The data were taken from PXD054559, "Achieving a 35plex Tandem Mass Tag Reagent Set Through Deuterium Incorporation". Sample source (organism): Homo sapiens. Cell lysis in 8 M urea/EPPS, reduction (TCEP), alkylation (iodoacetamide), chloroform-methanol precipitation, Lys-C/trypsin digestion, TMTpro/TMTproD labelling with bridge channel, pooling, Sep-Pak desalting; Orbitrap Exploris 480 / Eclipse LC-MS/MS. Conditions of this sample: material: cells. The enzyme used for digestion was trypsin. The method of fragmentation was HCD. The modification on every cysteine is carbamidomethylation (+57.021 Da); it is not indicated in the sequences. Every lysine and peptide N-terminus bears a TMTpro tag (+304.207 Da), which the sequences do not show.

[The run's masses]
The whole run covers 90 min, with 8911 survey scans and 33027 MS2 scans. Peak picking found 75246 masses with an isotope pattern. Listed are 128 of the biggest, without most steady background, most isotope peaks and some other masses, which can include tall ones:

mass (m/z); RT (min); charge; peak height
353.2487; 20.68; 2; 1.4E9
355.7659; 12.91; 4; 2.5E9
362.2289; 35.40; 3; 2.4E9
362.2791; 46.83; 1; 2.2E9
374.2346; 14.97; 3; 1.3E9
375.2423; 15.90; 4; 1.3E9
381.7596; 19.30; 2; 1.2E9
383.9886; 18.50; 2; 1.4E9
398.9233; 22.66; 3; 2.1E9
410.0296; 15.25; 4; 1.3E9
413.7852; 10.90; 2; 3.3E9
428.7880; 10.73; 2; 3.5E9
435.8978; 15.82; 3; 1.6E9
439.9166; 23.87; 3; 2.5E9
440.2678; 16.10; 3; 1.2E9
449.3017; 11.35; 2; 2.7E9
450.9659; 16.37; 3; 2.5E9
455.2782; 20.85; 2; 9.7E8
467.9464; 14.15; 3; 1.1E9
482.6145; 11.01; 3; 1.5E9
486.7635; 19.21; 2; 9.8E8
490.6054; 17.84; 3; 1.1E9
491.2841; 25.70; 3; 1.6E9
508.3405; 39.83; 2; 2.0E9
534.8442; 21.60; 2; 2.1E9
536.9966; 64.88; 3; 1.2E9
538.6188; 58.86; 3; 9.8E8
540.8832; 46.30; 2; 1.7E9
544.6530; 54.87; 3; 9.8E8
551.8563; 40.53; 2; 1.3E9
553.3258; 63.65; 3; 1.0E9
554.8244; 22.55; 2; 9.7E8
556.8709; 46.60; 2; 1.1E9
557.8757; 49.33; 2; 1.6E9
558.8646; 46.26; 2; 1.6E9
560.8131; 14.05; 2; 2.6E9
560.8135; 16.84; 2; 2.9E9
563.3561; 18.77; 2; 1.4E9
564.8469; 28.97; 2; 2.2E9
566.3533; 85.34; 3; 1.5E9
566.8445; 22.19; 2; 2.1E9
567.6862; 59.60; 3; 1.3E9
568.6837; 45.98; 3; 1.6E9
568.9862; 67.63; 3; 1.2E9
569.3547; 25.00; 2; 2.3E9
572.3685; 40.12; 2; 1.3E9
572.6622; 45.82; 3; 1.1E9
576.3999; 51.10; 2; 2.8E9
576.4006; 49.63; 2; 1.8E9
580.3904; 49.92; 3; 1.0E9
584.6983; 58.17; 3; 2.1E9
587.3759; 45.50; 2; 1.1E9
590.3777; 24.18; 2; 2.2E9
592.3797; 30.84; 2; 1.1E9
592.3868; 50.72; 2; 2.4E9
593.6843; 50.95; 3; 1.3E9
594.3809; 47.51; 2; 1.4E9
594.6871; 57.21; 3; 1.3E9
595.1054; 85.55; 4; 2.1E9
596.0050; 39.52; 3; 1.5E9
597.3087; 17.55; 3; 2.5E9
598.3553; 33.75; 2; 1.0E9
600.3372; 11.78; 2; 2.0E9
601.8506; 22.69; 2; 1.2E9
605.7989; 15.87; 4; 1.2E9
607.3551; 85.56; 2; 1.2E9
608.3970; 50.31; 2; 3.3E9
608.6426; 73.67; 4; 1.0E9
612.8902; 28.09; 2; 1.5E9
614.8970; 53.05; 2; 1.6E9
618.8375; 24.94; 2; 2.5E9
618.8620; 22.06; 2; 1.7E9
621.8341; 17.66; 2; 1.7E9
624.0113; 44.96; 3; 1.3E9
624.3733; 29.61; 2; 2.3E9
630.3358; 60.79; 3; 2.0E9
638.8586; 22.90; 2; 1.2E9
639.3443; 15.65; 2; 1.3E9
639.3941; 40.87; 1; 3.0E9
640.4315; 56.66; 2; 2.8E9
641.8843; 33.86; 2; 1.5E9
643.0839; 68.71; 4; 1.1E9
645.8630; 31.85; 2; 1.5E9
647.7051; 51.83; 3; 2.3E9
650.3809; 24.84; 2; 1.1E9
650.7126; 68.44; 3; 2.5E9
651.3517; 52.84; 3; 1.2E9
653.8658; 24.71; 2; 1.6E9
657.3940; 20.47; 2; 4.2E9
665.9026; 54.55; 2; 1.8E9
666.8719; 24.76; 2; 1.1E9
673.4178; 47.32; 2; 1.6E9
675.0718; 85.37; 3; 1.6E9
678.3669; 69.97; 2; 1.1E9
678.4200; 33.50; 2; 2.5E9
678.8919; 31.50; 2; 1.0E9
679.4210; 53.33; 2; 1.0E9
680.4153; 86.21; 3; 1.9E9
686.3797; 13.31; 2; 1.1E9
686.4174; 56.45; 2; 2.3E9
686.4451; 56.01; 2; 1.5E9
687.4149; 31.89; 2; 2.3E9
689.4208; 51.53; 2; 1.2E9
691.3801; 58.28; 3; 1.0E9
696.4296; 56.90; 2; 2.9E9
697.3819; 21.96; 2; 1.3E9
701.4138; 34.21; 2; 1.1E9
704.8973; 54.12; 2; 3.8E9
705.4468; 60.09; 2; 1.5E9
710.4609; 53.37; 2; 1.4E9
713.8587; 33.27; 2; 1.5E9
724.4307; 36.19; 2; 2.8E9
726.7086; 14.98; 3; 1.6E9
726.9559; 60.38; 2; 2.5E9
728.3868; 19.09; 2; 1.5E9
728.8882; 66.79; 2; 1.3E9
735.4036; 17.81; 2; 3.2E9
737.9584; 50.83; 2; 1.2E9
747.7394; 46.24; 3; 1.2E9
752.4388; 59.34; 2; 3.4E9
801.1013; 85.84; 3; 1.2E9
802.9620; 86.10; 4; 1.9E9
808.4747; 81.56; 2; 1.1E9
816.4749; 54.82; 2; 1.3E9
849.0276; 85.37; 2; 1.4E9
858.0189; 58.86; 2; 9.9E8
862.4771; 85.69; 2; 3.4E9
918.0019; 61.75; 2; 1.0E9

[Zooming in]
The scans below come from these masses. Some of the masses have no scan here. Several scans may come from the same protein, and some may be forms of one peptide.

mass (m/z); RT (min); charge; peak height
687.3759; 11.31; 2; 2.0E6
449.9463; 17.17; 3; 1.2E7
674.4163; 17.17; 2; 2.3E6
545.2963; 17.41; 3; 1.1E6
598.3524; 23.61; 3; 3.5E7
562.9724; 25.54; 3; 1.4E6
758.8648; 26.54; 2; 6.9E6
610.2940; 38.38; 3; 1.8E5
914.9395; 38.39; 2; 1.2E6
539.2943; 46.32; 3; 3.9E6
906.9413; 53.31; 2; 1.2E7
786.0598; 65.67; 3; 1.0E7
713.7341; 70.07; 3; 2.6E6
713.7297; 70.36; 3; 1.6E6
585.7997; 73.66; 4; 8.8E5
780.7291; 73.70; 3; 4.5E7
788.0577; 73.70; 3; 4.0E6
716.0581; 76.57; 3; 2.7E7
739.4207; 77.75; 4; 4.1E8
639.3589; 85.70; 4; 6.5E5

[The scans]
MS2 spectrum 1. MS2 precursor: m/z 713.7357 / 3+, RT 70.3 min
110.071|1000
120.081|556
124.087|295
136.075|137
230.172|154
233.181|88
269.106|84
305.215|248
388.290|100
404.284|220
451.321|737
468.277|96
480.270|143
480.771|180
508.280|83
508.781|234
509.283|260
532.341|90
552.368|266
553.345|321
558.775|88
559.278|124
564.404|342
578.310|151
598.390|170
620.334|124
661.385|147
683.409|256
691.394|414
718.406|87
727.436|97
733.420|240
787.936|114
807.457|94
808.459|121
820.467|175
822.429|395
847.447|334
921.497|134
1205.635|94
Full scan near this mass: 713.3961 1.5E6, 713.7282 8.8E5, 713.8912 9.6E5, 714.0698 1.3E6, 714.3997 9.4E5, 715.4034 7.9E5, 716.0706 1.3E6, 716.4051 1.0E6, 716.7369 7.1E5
Proposed sequence: NIEGELSSAIHMTK via the M+1 peak (prob. 99%)
Protein: Bridge-like lipid transfer protein family member 3A (BLTP3A, Q6BDS2)
Ion assignments: 451.321 -> y1 +K; 552.368 -> y2 +T; 683.409 -> y3 +M; 820.467 -> y4 +H; 532.341 -> b2 +NI; 661.385 -> b3 +E; 718.406 -> b4 +G; 847.447 -> b5 +E; 1205.635 -> b9; 110.071 -> H immonium; 305.215 -> intact tag

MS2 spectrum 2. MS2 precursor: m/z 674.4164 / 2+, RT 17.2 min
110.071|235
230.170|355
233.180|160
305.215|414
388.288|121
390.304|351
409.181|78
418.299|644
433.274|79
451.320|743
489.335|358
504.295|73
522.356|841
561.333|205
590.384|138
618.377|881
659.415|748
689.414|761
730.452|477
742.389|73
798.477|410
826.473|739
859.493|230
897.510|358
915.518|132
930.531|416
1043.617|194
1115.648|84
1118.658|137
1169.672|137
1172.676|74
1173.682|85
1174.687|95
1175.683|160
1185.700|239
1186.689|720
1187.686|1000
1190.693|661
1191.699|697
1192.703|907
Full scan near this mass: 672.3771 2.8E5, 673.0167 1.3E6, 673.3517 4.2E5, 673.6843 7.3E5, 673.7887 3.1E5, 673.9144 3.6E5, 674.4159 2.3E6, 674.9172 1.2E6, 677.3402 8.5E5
Proposed sequence: LAEAHAK (prob. 99%)
Protein: DNA replication licensing factor MCM4 (MCM4, P33991)
Ion assignments: 451.320 -> y1 +K; 522.356 -> y2 +A; 659.415 -> y3 +H; 730.452 -> y4 +A; 859.493 -> y5 +E; 930.531 -> y6 +A; 418.299 -> b1 +L; 489.335 -> b2 +A; 618.377 -> b3 +E; 689.414 -> b4 +A; 826.473 -> b5 +H; 897.510 -> b6 +A; 390.304 -> a1; 590.384 -> a3; 798.477 -> a5; 409.181 -> AEAH internal; 110.071 -> H immonium; 305.215 -> intact tag

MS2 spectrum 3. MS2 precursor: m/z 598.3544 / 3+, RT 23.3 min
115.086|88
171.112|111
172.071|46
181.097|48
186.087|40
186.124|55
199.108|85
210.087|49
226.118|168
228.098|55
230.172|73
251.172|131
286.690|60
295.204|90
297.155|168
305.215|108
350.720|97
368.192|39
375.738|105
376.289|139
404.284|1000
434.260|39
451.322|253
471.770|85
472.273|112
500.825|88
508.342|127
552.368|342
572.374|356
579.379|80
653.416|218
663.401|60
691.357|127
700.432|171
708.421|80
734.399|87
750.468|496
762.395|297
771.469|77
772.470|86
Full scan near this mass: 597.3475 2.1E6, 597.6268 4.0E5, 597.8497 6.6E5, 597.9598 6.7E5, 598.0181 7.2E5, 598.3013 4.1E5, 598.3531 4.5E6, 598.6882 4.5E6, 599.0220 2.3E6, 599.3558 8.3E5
Proposed sequence: VPAQANGTPTTK (prob. 99%)
Protein: Myb-binding protein 1A (MYBBP1A, Q9BQG0)
Ion assignments: 451.322 -> y1 +K; 552.368 -> y2 +T; 653.416 -> y3 +T; 750.468 -> y4 +P; 375.738 -> y4^2; 404.284 -> b1 +V; 572.374 -> b3 +PA; 700.432 -> b4 +Q; 771.469 -> b5 +A; 376.289 -> a1; 171.112 -> TP-CO internal; 172.071 -> NG internal; 181.097 -> TP-H2O internal; 186.087 -> AN internal; 199.108 -> TP internal; 297.155 -> PAQ internal; 368.192 -> PAQA internal; 305.215 -> intact tag

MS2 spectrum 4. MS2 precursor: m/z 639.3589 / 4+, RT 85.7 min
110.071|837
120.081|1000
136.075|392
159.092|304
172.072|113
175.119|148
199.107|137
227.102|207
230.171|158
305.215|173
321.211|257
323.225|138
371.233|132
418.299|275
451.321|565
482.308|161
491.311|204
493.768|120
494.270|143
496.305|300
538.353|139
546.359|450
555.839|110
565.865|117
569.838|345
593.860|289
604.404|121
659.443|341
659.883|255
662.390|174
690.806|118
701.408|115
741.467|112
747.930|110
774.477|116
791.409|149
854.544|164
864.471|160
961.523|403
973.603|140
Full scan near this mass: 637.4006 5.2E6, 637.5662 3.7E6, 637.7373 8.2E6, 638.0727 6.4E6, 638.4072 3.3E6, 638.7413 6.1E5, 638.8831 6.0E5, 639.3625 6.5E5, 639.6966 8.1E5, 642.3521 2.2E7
Proposed sequence: no peptide assigned

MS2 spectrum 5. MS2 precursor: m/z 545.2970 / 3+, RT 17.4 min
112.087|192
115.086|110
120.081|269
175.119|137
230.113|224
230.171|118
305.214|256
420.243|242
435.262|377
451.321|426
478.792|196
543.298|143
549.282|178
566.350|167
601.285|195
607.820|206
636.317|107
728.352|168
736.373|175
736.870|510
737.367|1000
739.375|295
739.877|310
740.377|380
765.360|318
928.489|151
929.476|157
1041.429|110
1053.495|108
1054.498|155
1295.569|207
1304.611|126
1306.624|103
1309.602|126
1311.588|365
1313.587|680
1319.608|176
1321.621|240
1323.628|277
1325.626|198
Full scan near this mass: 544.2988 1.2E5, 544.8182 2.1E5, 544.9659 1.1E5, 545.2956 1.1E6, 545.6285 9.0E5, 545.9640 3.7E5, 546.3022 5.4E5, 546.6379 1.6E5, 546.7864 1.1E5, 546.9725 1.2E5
Proposed sequence: DESEFRDK (prob. 99%)
Protein: Integrin alpha-V (ITGAV, P06756)
Ion assignments: 451.321 -> y1 +K; 566.350 -> y2 +D; 435.262 -> y4^2 +FR; 543.298 -> y6^2 +SE; 607.820 -> y7^2 +E; 420.243 -> b1 +D; 549.282 -> b2 +E; 636.317 -> b3 +S; 765.360 -> b4 +E; 737.367 -> a4; 112.087 -> R-NH3 immonium; 120.081 -> F immonium; 305.214 -> intact tag

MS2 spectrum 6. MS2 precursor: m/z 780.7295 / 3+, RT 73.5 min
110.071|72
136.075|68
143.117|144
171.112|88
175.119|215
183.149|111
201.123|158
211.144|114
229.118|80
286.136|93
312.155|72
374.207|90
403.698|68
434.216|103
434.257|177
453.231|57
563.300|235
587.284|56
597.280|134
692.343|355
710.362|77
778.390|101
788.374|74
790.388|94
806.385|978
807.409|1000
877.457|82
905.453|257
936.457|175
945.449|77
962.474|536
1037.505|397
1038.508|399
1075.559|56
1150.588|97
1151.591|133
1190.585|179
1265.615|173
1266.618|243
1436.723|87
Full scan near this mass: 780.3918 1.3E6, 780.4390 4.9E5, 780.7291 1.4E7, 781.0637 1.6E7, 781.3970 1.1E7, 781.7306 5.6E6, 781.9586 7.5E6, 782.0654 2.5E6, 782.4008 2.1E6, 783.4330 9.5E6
Proposed sequence: EEENVGIDITEPLYMQR (prob. 99%)
Protein: DNA replication licensing factor MCM4 (MCM4, P33991)
Ion assignments: 175.119 -> y1 +R; 434.216 -> y3 +MQ; 597.280 -> y4 +Y; 710.362 -> y5 +L; 807.409 -> y6 +P; 936.457 -> y7 +E; 1037.505 -> y8 +T; 1150.588 -> y9 +I; 1265.615 -> y10 +D; 434.257 -> b1 +E; 563.300 -> b2 +E; 692.343 -> b3 +E; 806.385 -> b4 +N; 905.453 -> b5 +V; 962.474 -> b6 +G; 1075.559 -> b7 +I; 1190.585 -> b8 +D; 790.388 -> y6-NH3; 788.374 -> b4-H2O; 945.449 -> b6-NH3; 778.390 -> a4; 877.457 -> a5; 143.117 -> GI-CO internal; 171.112 -> GI internal; 183.149 -> PL-CO internal; 201.123 -> ID-CO internal; 211.144 -> PL internal; 229.118 -> ID internal; 374.207 -> PLY internal; 136.075 -> Y immonium; 1038.508 -> y8 M+1; 1151.591 -> y9 M+1; 1266.618 -> y10 M+1

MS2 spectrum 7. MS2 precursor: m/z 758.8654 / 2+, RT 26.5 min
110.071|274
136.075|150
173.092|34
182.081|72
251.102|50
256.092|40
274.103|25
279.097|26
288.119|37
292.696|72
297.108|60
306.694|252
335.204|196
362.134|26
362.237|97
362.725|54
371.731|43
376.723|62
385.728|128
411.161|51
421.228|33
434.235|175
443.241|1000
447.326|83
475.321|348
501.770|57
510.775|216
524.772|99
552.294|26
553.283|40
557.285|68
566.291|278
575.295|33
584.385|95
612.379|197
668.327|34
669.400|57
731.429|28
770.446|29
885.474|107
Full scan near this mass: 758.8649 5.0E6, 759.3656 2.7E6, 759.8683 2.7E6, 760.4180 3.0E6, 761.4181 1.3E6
Proposed sequence: GLHGTDYTADY (prob. 99%)
Protein: Importin-13 (IPO13, O94829)
Ion assignments: 182.081 -> y1 +Y; 297.108 -> y2 +D; 362.237 -> b1 +G; 475.321 -> b2 +L; 612.379 -> b3 +H; 669.400 -> b4 +G; 770.446 -> b5 +T; 385.728 -> b5^2; 885.474 -> b6 +D; 443.241 -> b6^2; 524.772 -> b7^2 +Y; 575.295 -> b8^2 +T; 668.327 -> b10^2 +AD; 279.097 -> y2-H2O; 376.723 -> b5-H2O^2; 434.235 -> b6-H2O^2; 566.291 -> b8-H2O^2; 447.326 -> a2; 584.385 -> a3; 173.092 -> TA internal; 256.092 -> GTD-H2O internal; 274.103 -> GTD internal; 288.119 -> TAD internal; 411.161 -> HGTD internal; 110.071 -> H immonium; 136.075 -> Y immonium

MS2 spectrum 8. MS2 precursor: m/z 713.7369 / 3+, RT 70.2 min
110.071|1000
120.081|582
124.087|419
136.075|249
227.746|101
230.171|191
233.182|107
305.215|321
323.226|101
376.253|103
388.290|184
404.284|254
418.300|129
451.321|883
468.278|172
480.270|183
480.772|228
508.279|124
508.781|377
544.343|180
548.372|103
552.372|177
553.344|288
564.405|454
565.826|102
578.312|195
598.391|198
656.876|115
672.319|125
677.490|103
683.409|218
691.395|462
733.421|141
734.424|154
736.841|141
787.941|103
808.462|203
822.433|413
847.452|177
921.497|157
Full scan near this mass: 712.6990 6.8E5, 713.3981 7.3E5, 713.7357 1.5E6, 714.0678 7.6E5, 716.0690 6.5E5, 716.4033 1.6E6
Proposed sequence: NIEGELSSAIHMTK via the M+1 peak (prob. 45%)
Protein: Bridge-like lipid transfer protein family member 3A (BLTP3A, Q6BDS2), if the peptide is right
Ion assignments: 451.321 -> y1 +K; 552.372 -> y2 +T; 683.409 -> y3 +M; 847.452 -> b5; 110.071 -> H immonium; 305.215 -> intact tag

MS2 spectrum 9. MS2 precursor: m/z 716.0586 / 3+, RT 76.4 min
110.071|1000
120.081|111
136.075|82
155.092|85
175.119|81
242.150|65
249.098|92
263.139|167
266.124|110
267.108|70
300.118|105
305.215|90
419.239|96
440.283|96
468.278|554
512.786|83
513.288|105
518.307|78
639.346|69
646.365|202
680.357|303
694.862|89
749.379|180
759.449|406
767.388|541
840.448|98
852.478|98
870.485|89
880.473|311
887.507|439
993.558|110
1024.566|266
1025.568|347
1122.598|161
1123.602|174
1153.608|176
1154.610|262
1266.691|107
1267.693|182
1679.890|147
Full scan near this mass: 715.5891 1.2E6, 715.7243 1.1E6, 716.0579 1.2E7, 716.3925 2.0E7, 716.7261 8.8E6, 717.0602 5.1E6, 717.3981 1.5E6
Proposed sequence: YPDSILEHQIQVRPF (prob. 99%)
Protein: DNA replication licensing factor MCM4 (MCM4, P33991)
Ion assignments: 263.139 -> y2 +PF; 419.239 -> y3 +R; 518.307 -> y4 +V; 646.365 -> y5 +Q; 759.449 -> y6 +I; 887.507 -> y7 +Q; 1024.566 -> y8 +H; 512.786 -> y8^2; 1153.608 -> y9 +E; 1266.691 -> y10 +L; 468.278 -> b1 +Y; 680.357 -> b3 +PD; 767.388 -> b4 +S; 880.473 -> b5 +I; 993.558 -> b6 +L; 1122.598 -> b7 +E; 870.485 -> y7-NH3; 749.379 -> b4-H2O; 440.283 -> a1; 852.478 -> a5; 242.150 -> QI internal; 249.098 -> EH-H2O internal; 266.124 -> HQ internal; 267.108 -> EH internal; 300.118 -> PDS internal; 110.071 -> H immonium; 120.081 -> F immonium; 136.075 -> Y immonium; 305.215 -> intact tag; 513.288 -> y8^2 M+1; 1123.602 -> b7 M+1

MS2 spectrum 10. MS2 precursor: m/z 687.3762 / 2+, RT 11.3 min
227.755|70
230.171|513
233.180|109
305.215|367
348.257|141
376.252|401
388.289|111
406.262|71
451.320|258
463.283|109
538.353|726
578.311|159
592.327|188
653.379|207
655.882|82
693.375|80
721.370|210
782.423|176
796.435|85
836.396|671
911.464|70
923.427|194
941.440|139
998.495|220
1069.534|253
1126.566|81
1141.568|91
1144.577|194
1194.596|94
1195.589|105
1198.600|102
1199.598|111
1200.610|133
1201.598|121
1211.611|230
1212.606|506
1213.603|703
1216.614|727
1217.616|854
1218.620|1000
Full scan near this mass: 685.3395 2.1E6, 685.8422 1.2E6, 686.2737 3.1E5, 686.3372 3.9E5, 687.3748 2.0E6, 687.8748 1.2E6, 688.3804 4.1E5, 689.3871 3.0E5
Proposed sequence: ASEEDSK (prob. 99%)
Protein: Mitogen-activated protein kinase kinase kinase 20 (MAP3K20, Q9NYL2)
Ion assignments: 451.320 -> y1 +K; 538.353 -> y2 +S; 653.379 -> y3 +D; 782.423 -> y4 +E; 911.464 -> y5 +E; 998.495 -> y6 +S; 376.252 -> b1 +A; 463.283 -> b2 +S; 592.327 -> b3 +E; 721.370 -> b4 +E; 836.396 -> b5 +D; 923.427 -> b6 +S; 348.257 -> a1; 693.375 -> a4; 305.215 -> intact tag

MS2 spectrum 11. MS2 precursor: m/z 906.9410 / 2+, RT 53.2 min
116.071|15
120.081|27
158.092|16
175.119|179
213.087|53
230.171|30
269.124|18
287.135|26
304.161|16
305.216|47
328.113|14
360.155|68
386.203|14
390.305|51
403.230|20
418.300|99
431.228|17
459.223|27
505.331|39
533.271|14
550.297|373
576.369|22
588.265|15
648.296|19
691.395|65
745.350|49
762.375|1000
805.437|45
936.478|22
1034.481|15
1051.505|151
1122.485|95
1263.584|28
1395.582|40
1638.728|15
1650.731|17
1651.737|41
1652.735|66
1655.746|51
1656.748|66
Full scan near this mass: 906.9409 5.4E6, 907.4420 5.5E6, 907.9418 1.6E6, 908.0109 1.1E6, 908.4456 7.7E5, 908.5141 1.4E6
Proposed sequence: LSADNMDPDFVER (prob. 99%)
Protein: Sorting nexin-4 (SNX4, O95219)
Ion assignments: 175.119 -> y1 +R; 304.161 -> y2 +E; 403.230 -> y3 +V; 550.297 -> y4 +F; 762.375 -> y6 +PD; 1122.485 -> y9 +NMD; 1395.582 -> y12 +SAD; 418.300 -> b1 +L; 505.331 -> b2 +S; 576.369 -> b3 +A; 691.395 -> b4 +D; 805.437 -> b5 +N; 936.478 -> b6 +M; 1051.505 -> b7 +D; 1263.584 -> b9 +PD; 158.092 -> y1-NH3; 287.135 -> y2-NH3; 386.203 -> y3-NH3; 533.271 -> y4-NH3; 648.296 -> y5-NH3; 745.350 -> y6-NH3; 1034.481 -> b7-NH3; 390.305 -> a1; 213.087 -> DP internal; 328.113 -> DPD internal; 360.155 -> PDF internal; 459.223 -> PDFV internal; 588.265 -> PDFVE internal; 120.081 -> F immonium; 305.216 -> intact tag

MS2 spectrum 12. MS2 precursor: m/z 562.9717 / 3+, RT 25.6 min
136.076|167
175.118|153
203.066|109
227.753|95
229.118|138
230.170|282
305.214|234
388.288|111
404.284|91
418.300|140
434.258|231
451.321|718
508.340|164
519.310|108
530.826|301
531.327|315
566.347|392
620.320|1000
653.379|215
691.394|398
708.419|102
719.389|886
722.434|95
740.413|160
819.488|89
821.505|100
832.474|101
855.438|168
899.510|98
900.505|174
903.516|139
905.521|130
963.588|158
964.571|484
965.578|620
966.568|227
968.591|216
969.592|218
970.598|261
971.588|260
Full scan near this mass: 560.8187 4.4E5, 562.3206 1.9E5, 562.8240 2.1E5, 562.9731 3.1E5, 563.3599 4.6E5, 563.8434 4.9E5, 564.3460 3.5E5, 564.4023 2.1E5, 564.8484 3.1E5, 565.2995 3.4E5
Proposed sequence: EEGVIDSSDK (prob. 99%)
Protein: Eukaryotic translation initiation factor 5 (EIF5, P55010)
Ion assignments: 451.321 -> y1 +K; 566.347 -> y2 +D; 653.379 -> y3 +S; 740.413 -> y4 +S; 855.438 -> y5 +D; 434.258 -> b1 +E; 620.320 -> b3 +EG; 719.389 -> b4 +V; 832.474 -> b5 +I; 691.394 -> a4; 305.214 -> intact tag

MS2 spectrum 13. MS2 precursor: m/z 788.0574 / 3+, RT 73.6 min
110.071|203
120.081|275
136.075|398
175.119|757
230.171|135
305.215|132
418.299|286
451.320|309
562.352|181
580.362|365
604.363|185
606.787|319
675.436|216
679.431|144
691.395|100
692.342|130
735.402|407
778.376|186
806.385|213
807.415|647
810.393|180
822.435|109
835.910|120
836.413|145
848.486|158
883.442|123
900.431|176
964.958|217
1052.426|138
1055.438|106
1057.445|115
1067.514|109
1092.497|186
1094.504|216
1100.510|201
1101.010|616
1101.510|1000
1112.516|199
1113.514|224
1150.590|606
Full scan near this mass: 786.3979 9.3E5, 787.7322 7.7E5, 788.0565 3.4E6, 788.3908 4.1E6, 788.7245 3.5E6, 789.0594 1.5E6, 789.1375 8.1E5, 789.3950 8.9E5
Proposed sequence: EEENVGIDITEPLYMQR with a sodium ion in place of a proton (+21.982 Da) (unlocalised) (prob. 40%)
Protein: DNA replication licensing factor MCM4 (MCM4, P33991), if the peptide is right
Ion assignments: 175.119 -> y1 +R; 807.415 -> y6; 1150.590 -> y9 +ITE; 835.910 -> y14^2; 900.431 -> y15^2 +E; 964.958 -> y16^2 +E; 692.342 -> b3 +EEE; 806.385 -> b4 +N; 136.075 -> Y immonium; 305.215 -> intact tag; 836.413 -> y14^2 M+1

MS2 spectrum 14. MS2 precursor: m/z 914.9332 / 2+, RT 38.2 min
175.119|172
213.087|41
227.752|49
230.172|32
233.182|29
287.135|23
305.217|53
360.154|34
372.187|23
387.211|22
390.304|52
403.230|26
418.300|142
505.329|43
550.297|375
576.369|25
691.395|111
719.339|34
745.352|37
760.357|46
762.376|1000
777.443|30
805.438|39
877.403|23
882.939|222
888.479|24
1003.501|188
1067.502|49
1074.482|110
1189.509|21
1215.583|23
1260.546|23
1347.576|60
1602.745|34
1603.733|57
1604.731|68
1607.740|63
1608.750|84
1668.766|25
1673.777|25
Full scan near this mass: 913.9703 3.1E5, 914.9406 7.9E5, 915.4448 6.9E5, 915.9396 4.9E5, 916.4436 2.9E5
Against scan 11, this peptide measures about 15.98 Da heavier. The peaks in common include that scan's b2, b3, b4, b5, y1, y3, y4 and y6. Shifted by that mass: that scan's b7 to 1067.502.
Proposed sequence: LSADNM(ox)DPDFVER (prob. 90%)
Protein: Sorting nexin-4 (SNX4, O95219)
Ion assignments: 175.119 -> y1 +R; 403.230 -> y3 +VE; 550.297 -> y4 +F; 762.376 -> y6 +PD; 877.403 -> y7 +D; 418.300 -> b1 +L; 505.329 -> b2 +S; 576.369 -> b3 +A; 691.395 -> b4 +D; 805.438 -> b5 +N; 1067.502 -> b7 +M(ox)D; 287.135 -> y2-NH3; 745.352 -> y6-NH3; 1074.482 -> y9-CH4SO; 1189.509 -> y10-CH4SO; 1260.546 -> y11-CH4SO; 1347.576 -> y12-CH4SO; 888.479 -> b6-CH4SO; 1003.501 -> b7-CH4SO; 1215.583 -> b9-CH4SO; 390.304 -> a1; 777.443 -> a5; 882.939 -> prec-CH4SO^2; 213.087 -> DP internal; 360.154 -> PDF internal; 305.217 -> intact tag

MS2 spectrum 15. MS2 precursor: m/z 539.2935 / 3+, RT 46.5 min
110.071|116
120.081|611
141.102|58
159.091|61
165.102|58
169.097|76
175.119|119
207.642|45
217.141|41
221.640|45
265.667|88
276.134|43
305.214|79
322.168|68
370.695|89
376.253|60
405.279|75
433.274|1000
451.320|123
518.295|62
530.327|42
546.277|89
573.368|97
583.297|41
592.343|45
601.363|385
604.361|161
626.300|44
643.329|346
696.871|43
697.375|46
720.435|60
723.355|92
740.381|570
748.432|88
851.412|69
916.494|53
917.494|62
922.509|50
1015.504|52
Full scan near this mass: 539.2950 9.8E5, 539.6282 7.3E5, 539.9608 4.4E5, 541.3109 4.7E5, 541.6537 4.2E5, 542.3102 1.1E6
Proposed sequence: QPAFQPPAWNR (prob. 99%)
Protein: Bridge-like lipid transfer protein family member 3A (BLTP3A, Q6BDS2)
Ion assignments: 175.119 -> y1 +R; 546.277 -> y4 +AWN; 643.329 -> y5 +P; 322.168 -> y5^2; 740.381 -> y6 +P; 370.695 -> y6^2; 1015.504 -> y8 +FQ; 433.274 -> b1 +Q; 530.327 -> b2 +P; 601.363 -> b3 +A; 748.432 -> b4 +F; 626.300 -> y5-NH3; 723.355 -> y6-NH3; 851.412 -> y7-NH3; 405.279 -> a1; 573.368 -> a3; 720.435 -> a4; 141.102 -> PA-CO internal; 169.097 -> PA internal; 276.134 -> FQ internal; 120.081 -> F immonium; 159.091 -> W immonium; 305.214 -> intact tag

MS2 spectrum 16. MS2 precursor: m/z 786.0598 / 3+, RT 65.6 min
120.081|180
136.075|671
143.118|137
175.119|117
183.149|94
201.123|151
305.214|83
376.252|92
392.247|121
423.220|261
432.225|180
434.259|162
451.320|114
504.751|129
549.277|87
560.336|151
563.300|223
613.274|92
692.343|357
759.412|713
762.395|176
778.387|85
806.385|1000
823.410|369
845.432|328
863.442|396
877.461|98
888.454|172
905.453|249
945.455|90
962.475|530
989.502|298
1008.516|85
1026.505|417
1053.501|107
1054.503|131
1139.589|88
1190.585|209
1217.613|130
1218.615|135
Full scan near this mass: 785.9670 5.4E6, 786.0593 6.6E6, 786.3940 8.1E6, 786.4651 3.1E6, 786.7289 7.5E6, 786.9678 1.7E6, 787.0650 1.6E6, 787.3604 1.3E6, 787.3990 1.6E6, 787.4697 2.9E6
Relative to scan 6, this peptide measures about 15.99 Da heavier. Recurring here: scan 6's b1, b2, b3, b4, b5, b6, b8 and y1. Shifted by that mass: that scan's y4 to 613.274, y6 to 823.410, y8 to 1053.501.
Proposed sequence: EEENVGIDITEPLYM(ox)QR (prob. 99%)
Protein: DNA replication licensing factor MCM4 (MCM4, P33991)
Ion assignments: 175.119 -> y1 +R; 613.274 -> y4 +YM(ox)Q; 823.410 -> y6 +PL; 1053.501 -> y8 +TE; 434.259 -> b1 +E; 563.300 -> b2 +E; 692.343 -> b3 +E; 806.385 -> b4 +N; 905.453 -> b5 +V; 962.475 -> b6 +G; 1190.585 -> b8 +ID; 549.277 -> y4-CH4SO; 759.412 -> y6-CH4SO; 888.454 -> y7-CH4SO; 989.502 -> y8-CH4SO; 1217.613 -> y10-CH4SO; 945.455 -> b6-NH3; 778.387 -> a4; 877.461 -> a5; 136.075 -> Y immonium; 305.214 -> intact tag; 1054.503 -> y8 M+1; 1218.615 -> y10-CH4SO M+1

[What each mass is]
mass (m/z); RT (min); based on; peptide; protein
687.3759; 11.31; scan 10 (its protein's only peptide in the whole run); ASEEDSK; MAP3K20 (rests on one peptide)
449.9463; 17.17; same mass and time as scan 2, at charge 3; LAEAHAK; MCM4
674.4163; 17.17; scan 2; LAEAHAK; MCM4
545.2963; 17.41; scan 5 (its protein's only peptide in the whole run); DESEFRDK; ITGAV (rests on one peptide)
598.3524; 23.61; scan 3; VPAQANGTPTTK; MYBBP1A
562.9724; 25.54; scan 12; EEGVIDSSDK; EIF5
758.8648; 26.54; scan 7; GLHGTDYTADY; IPO13
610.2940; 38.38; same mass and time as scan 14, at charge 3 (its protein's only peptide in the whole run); LSADNM(ox)DPDFVER; SNX4 (rests on one peptide)
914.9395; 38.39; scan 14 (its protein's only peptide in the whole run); LSADNM(ox)DPDFVER; SNX4 (rests on one peptide)
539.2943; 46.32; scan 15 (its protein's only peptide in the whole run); QPAFQPPAWNR; BLTP3A (rests on one peptide)
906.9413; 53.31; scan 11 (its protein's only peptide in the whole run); LSADNMDPDFVER; SNX4 (rests on one peptide)
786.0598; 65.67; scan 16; EEENVGIDITEPLYM(ox)QR; MCM4
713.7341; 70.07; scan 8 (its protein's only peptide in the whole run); NIEGELSSAIHMTK via the M+1 peak (only a guess); BLTP3A, if the peptide is right (rests on one peptide)
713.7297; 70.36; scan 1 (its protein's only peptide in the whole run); NIEGELSSAIHMTK via the M+1 peak; BLTP3A (rests on one peptide)
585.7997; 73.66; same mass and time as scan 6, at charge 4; EEENVGIDITEPLYMQR; MCM4
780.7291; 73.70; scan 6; EEENVGIDITEPLYMQR; MCM4
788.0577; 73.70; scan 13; EEENVGIDITEPLYMQR, carrying a sodium ion in place of a proton (+21.982 Da) at an undetermined site (only a guess); MCM4, if the peptide is right
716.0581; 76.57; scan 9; YPDSILEHQIQVRPF; MCM4
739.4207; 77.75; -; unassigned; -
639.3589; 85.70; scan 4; unassigned; -

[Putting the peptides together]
- Scans 1 and 15: 2 peptides of Bridge-like lipid transfer protein family member 3A (BLTP3A, Q6BDS2). These scans cover residues 450-460 and 1013-1026 of its 1440 residues. Scan 8 may belong here too.
- Scans 2, 6, 9 and 16: 3 peptides of DNA replication licensing factor MCM4 (MCM4, P33991). These scans cover residues 180-196, 249-263 and 740-746 of its 863 residues. Scan 13 may belong here too.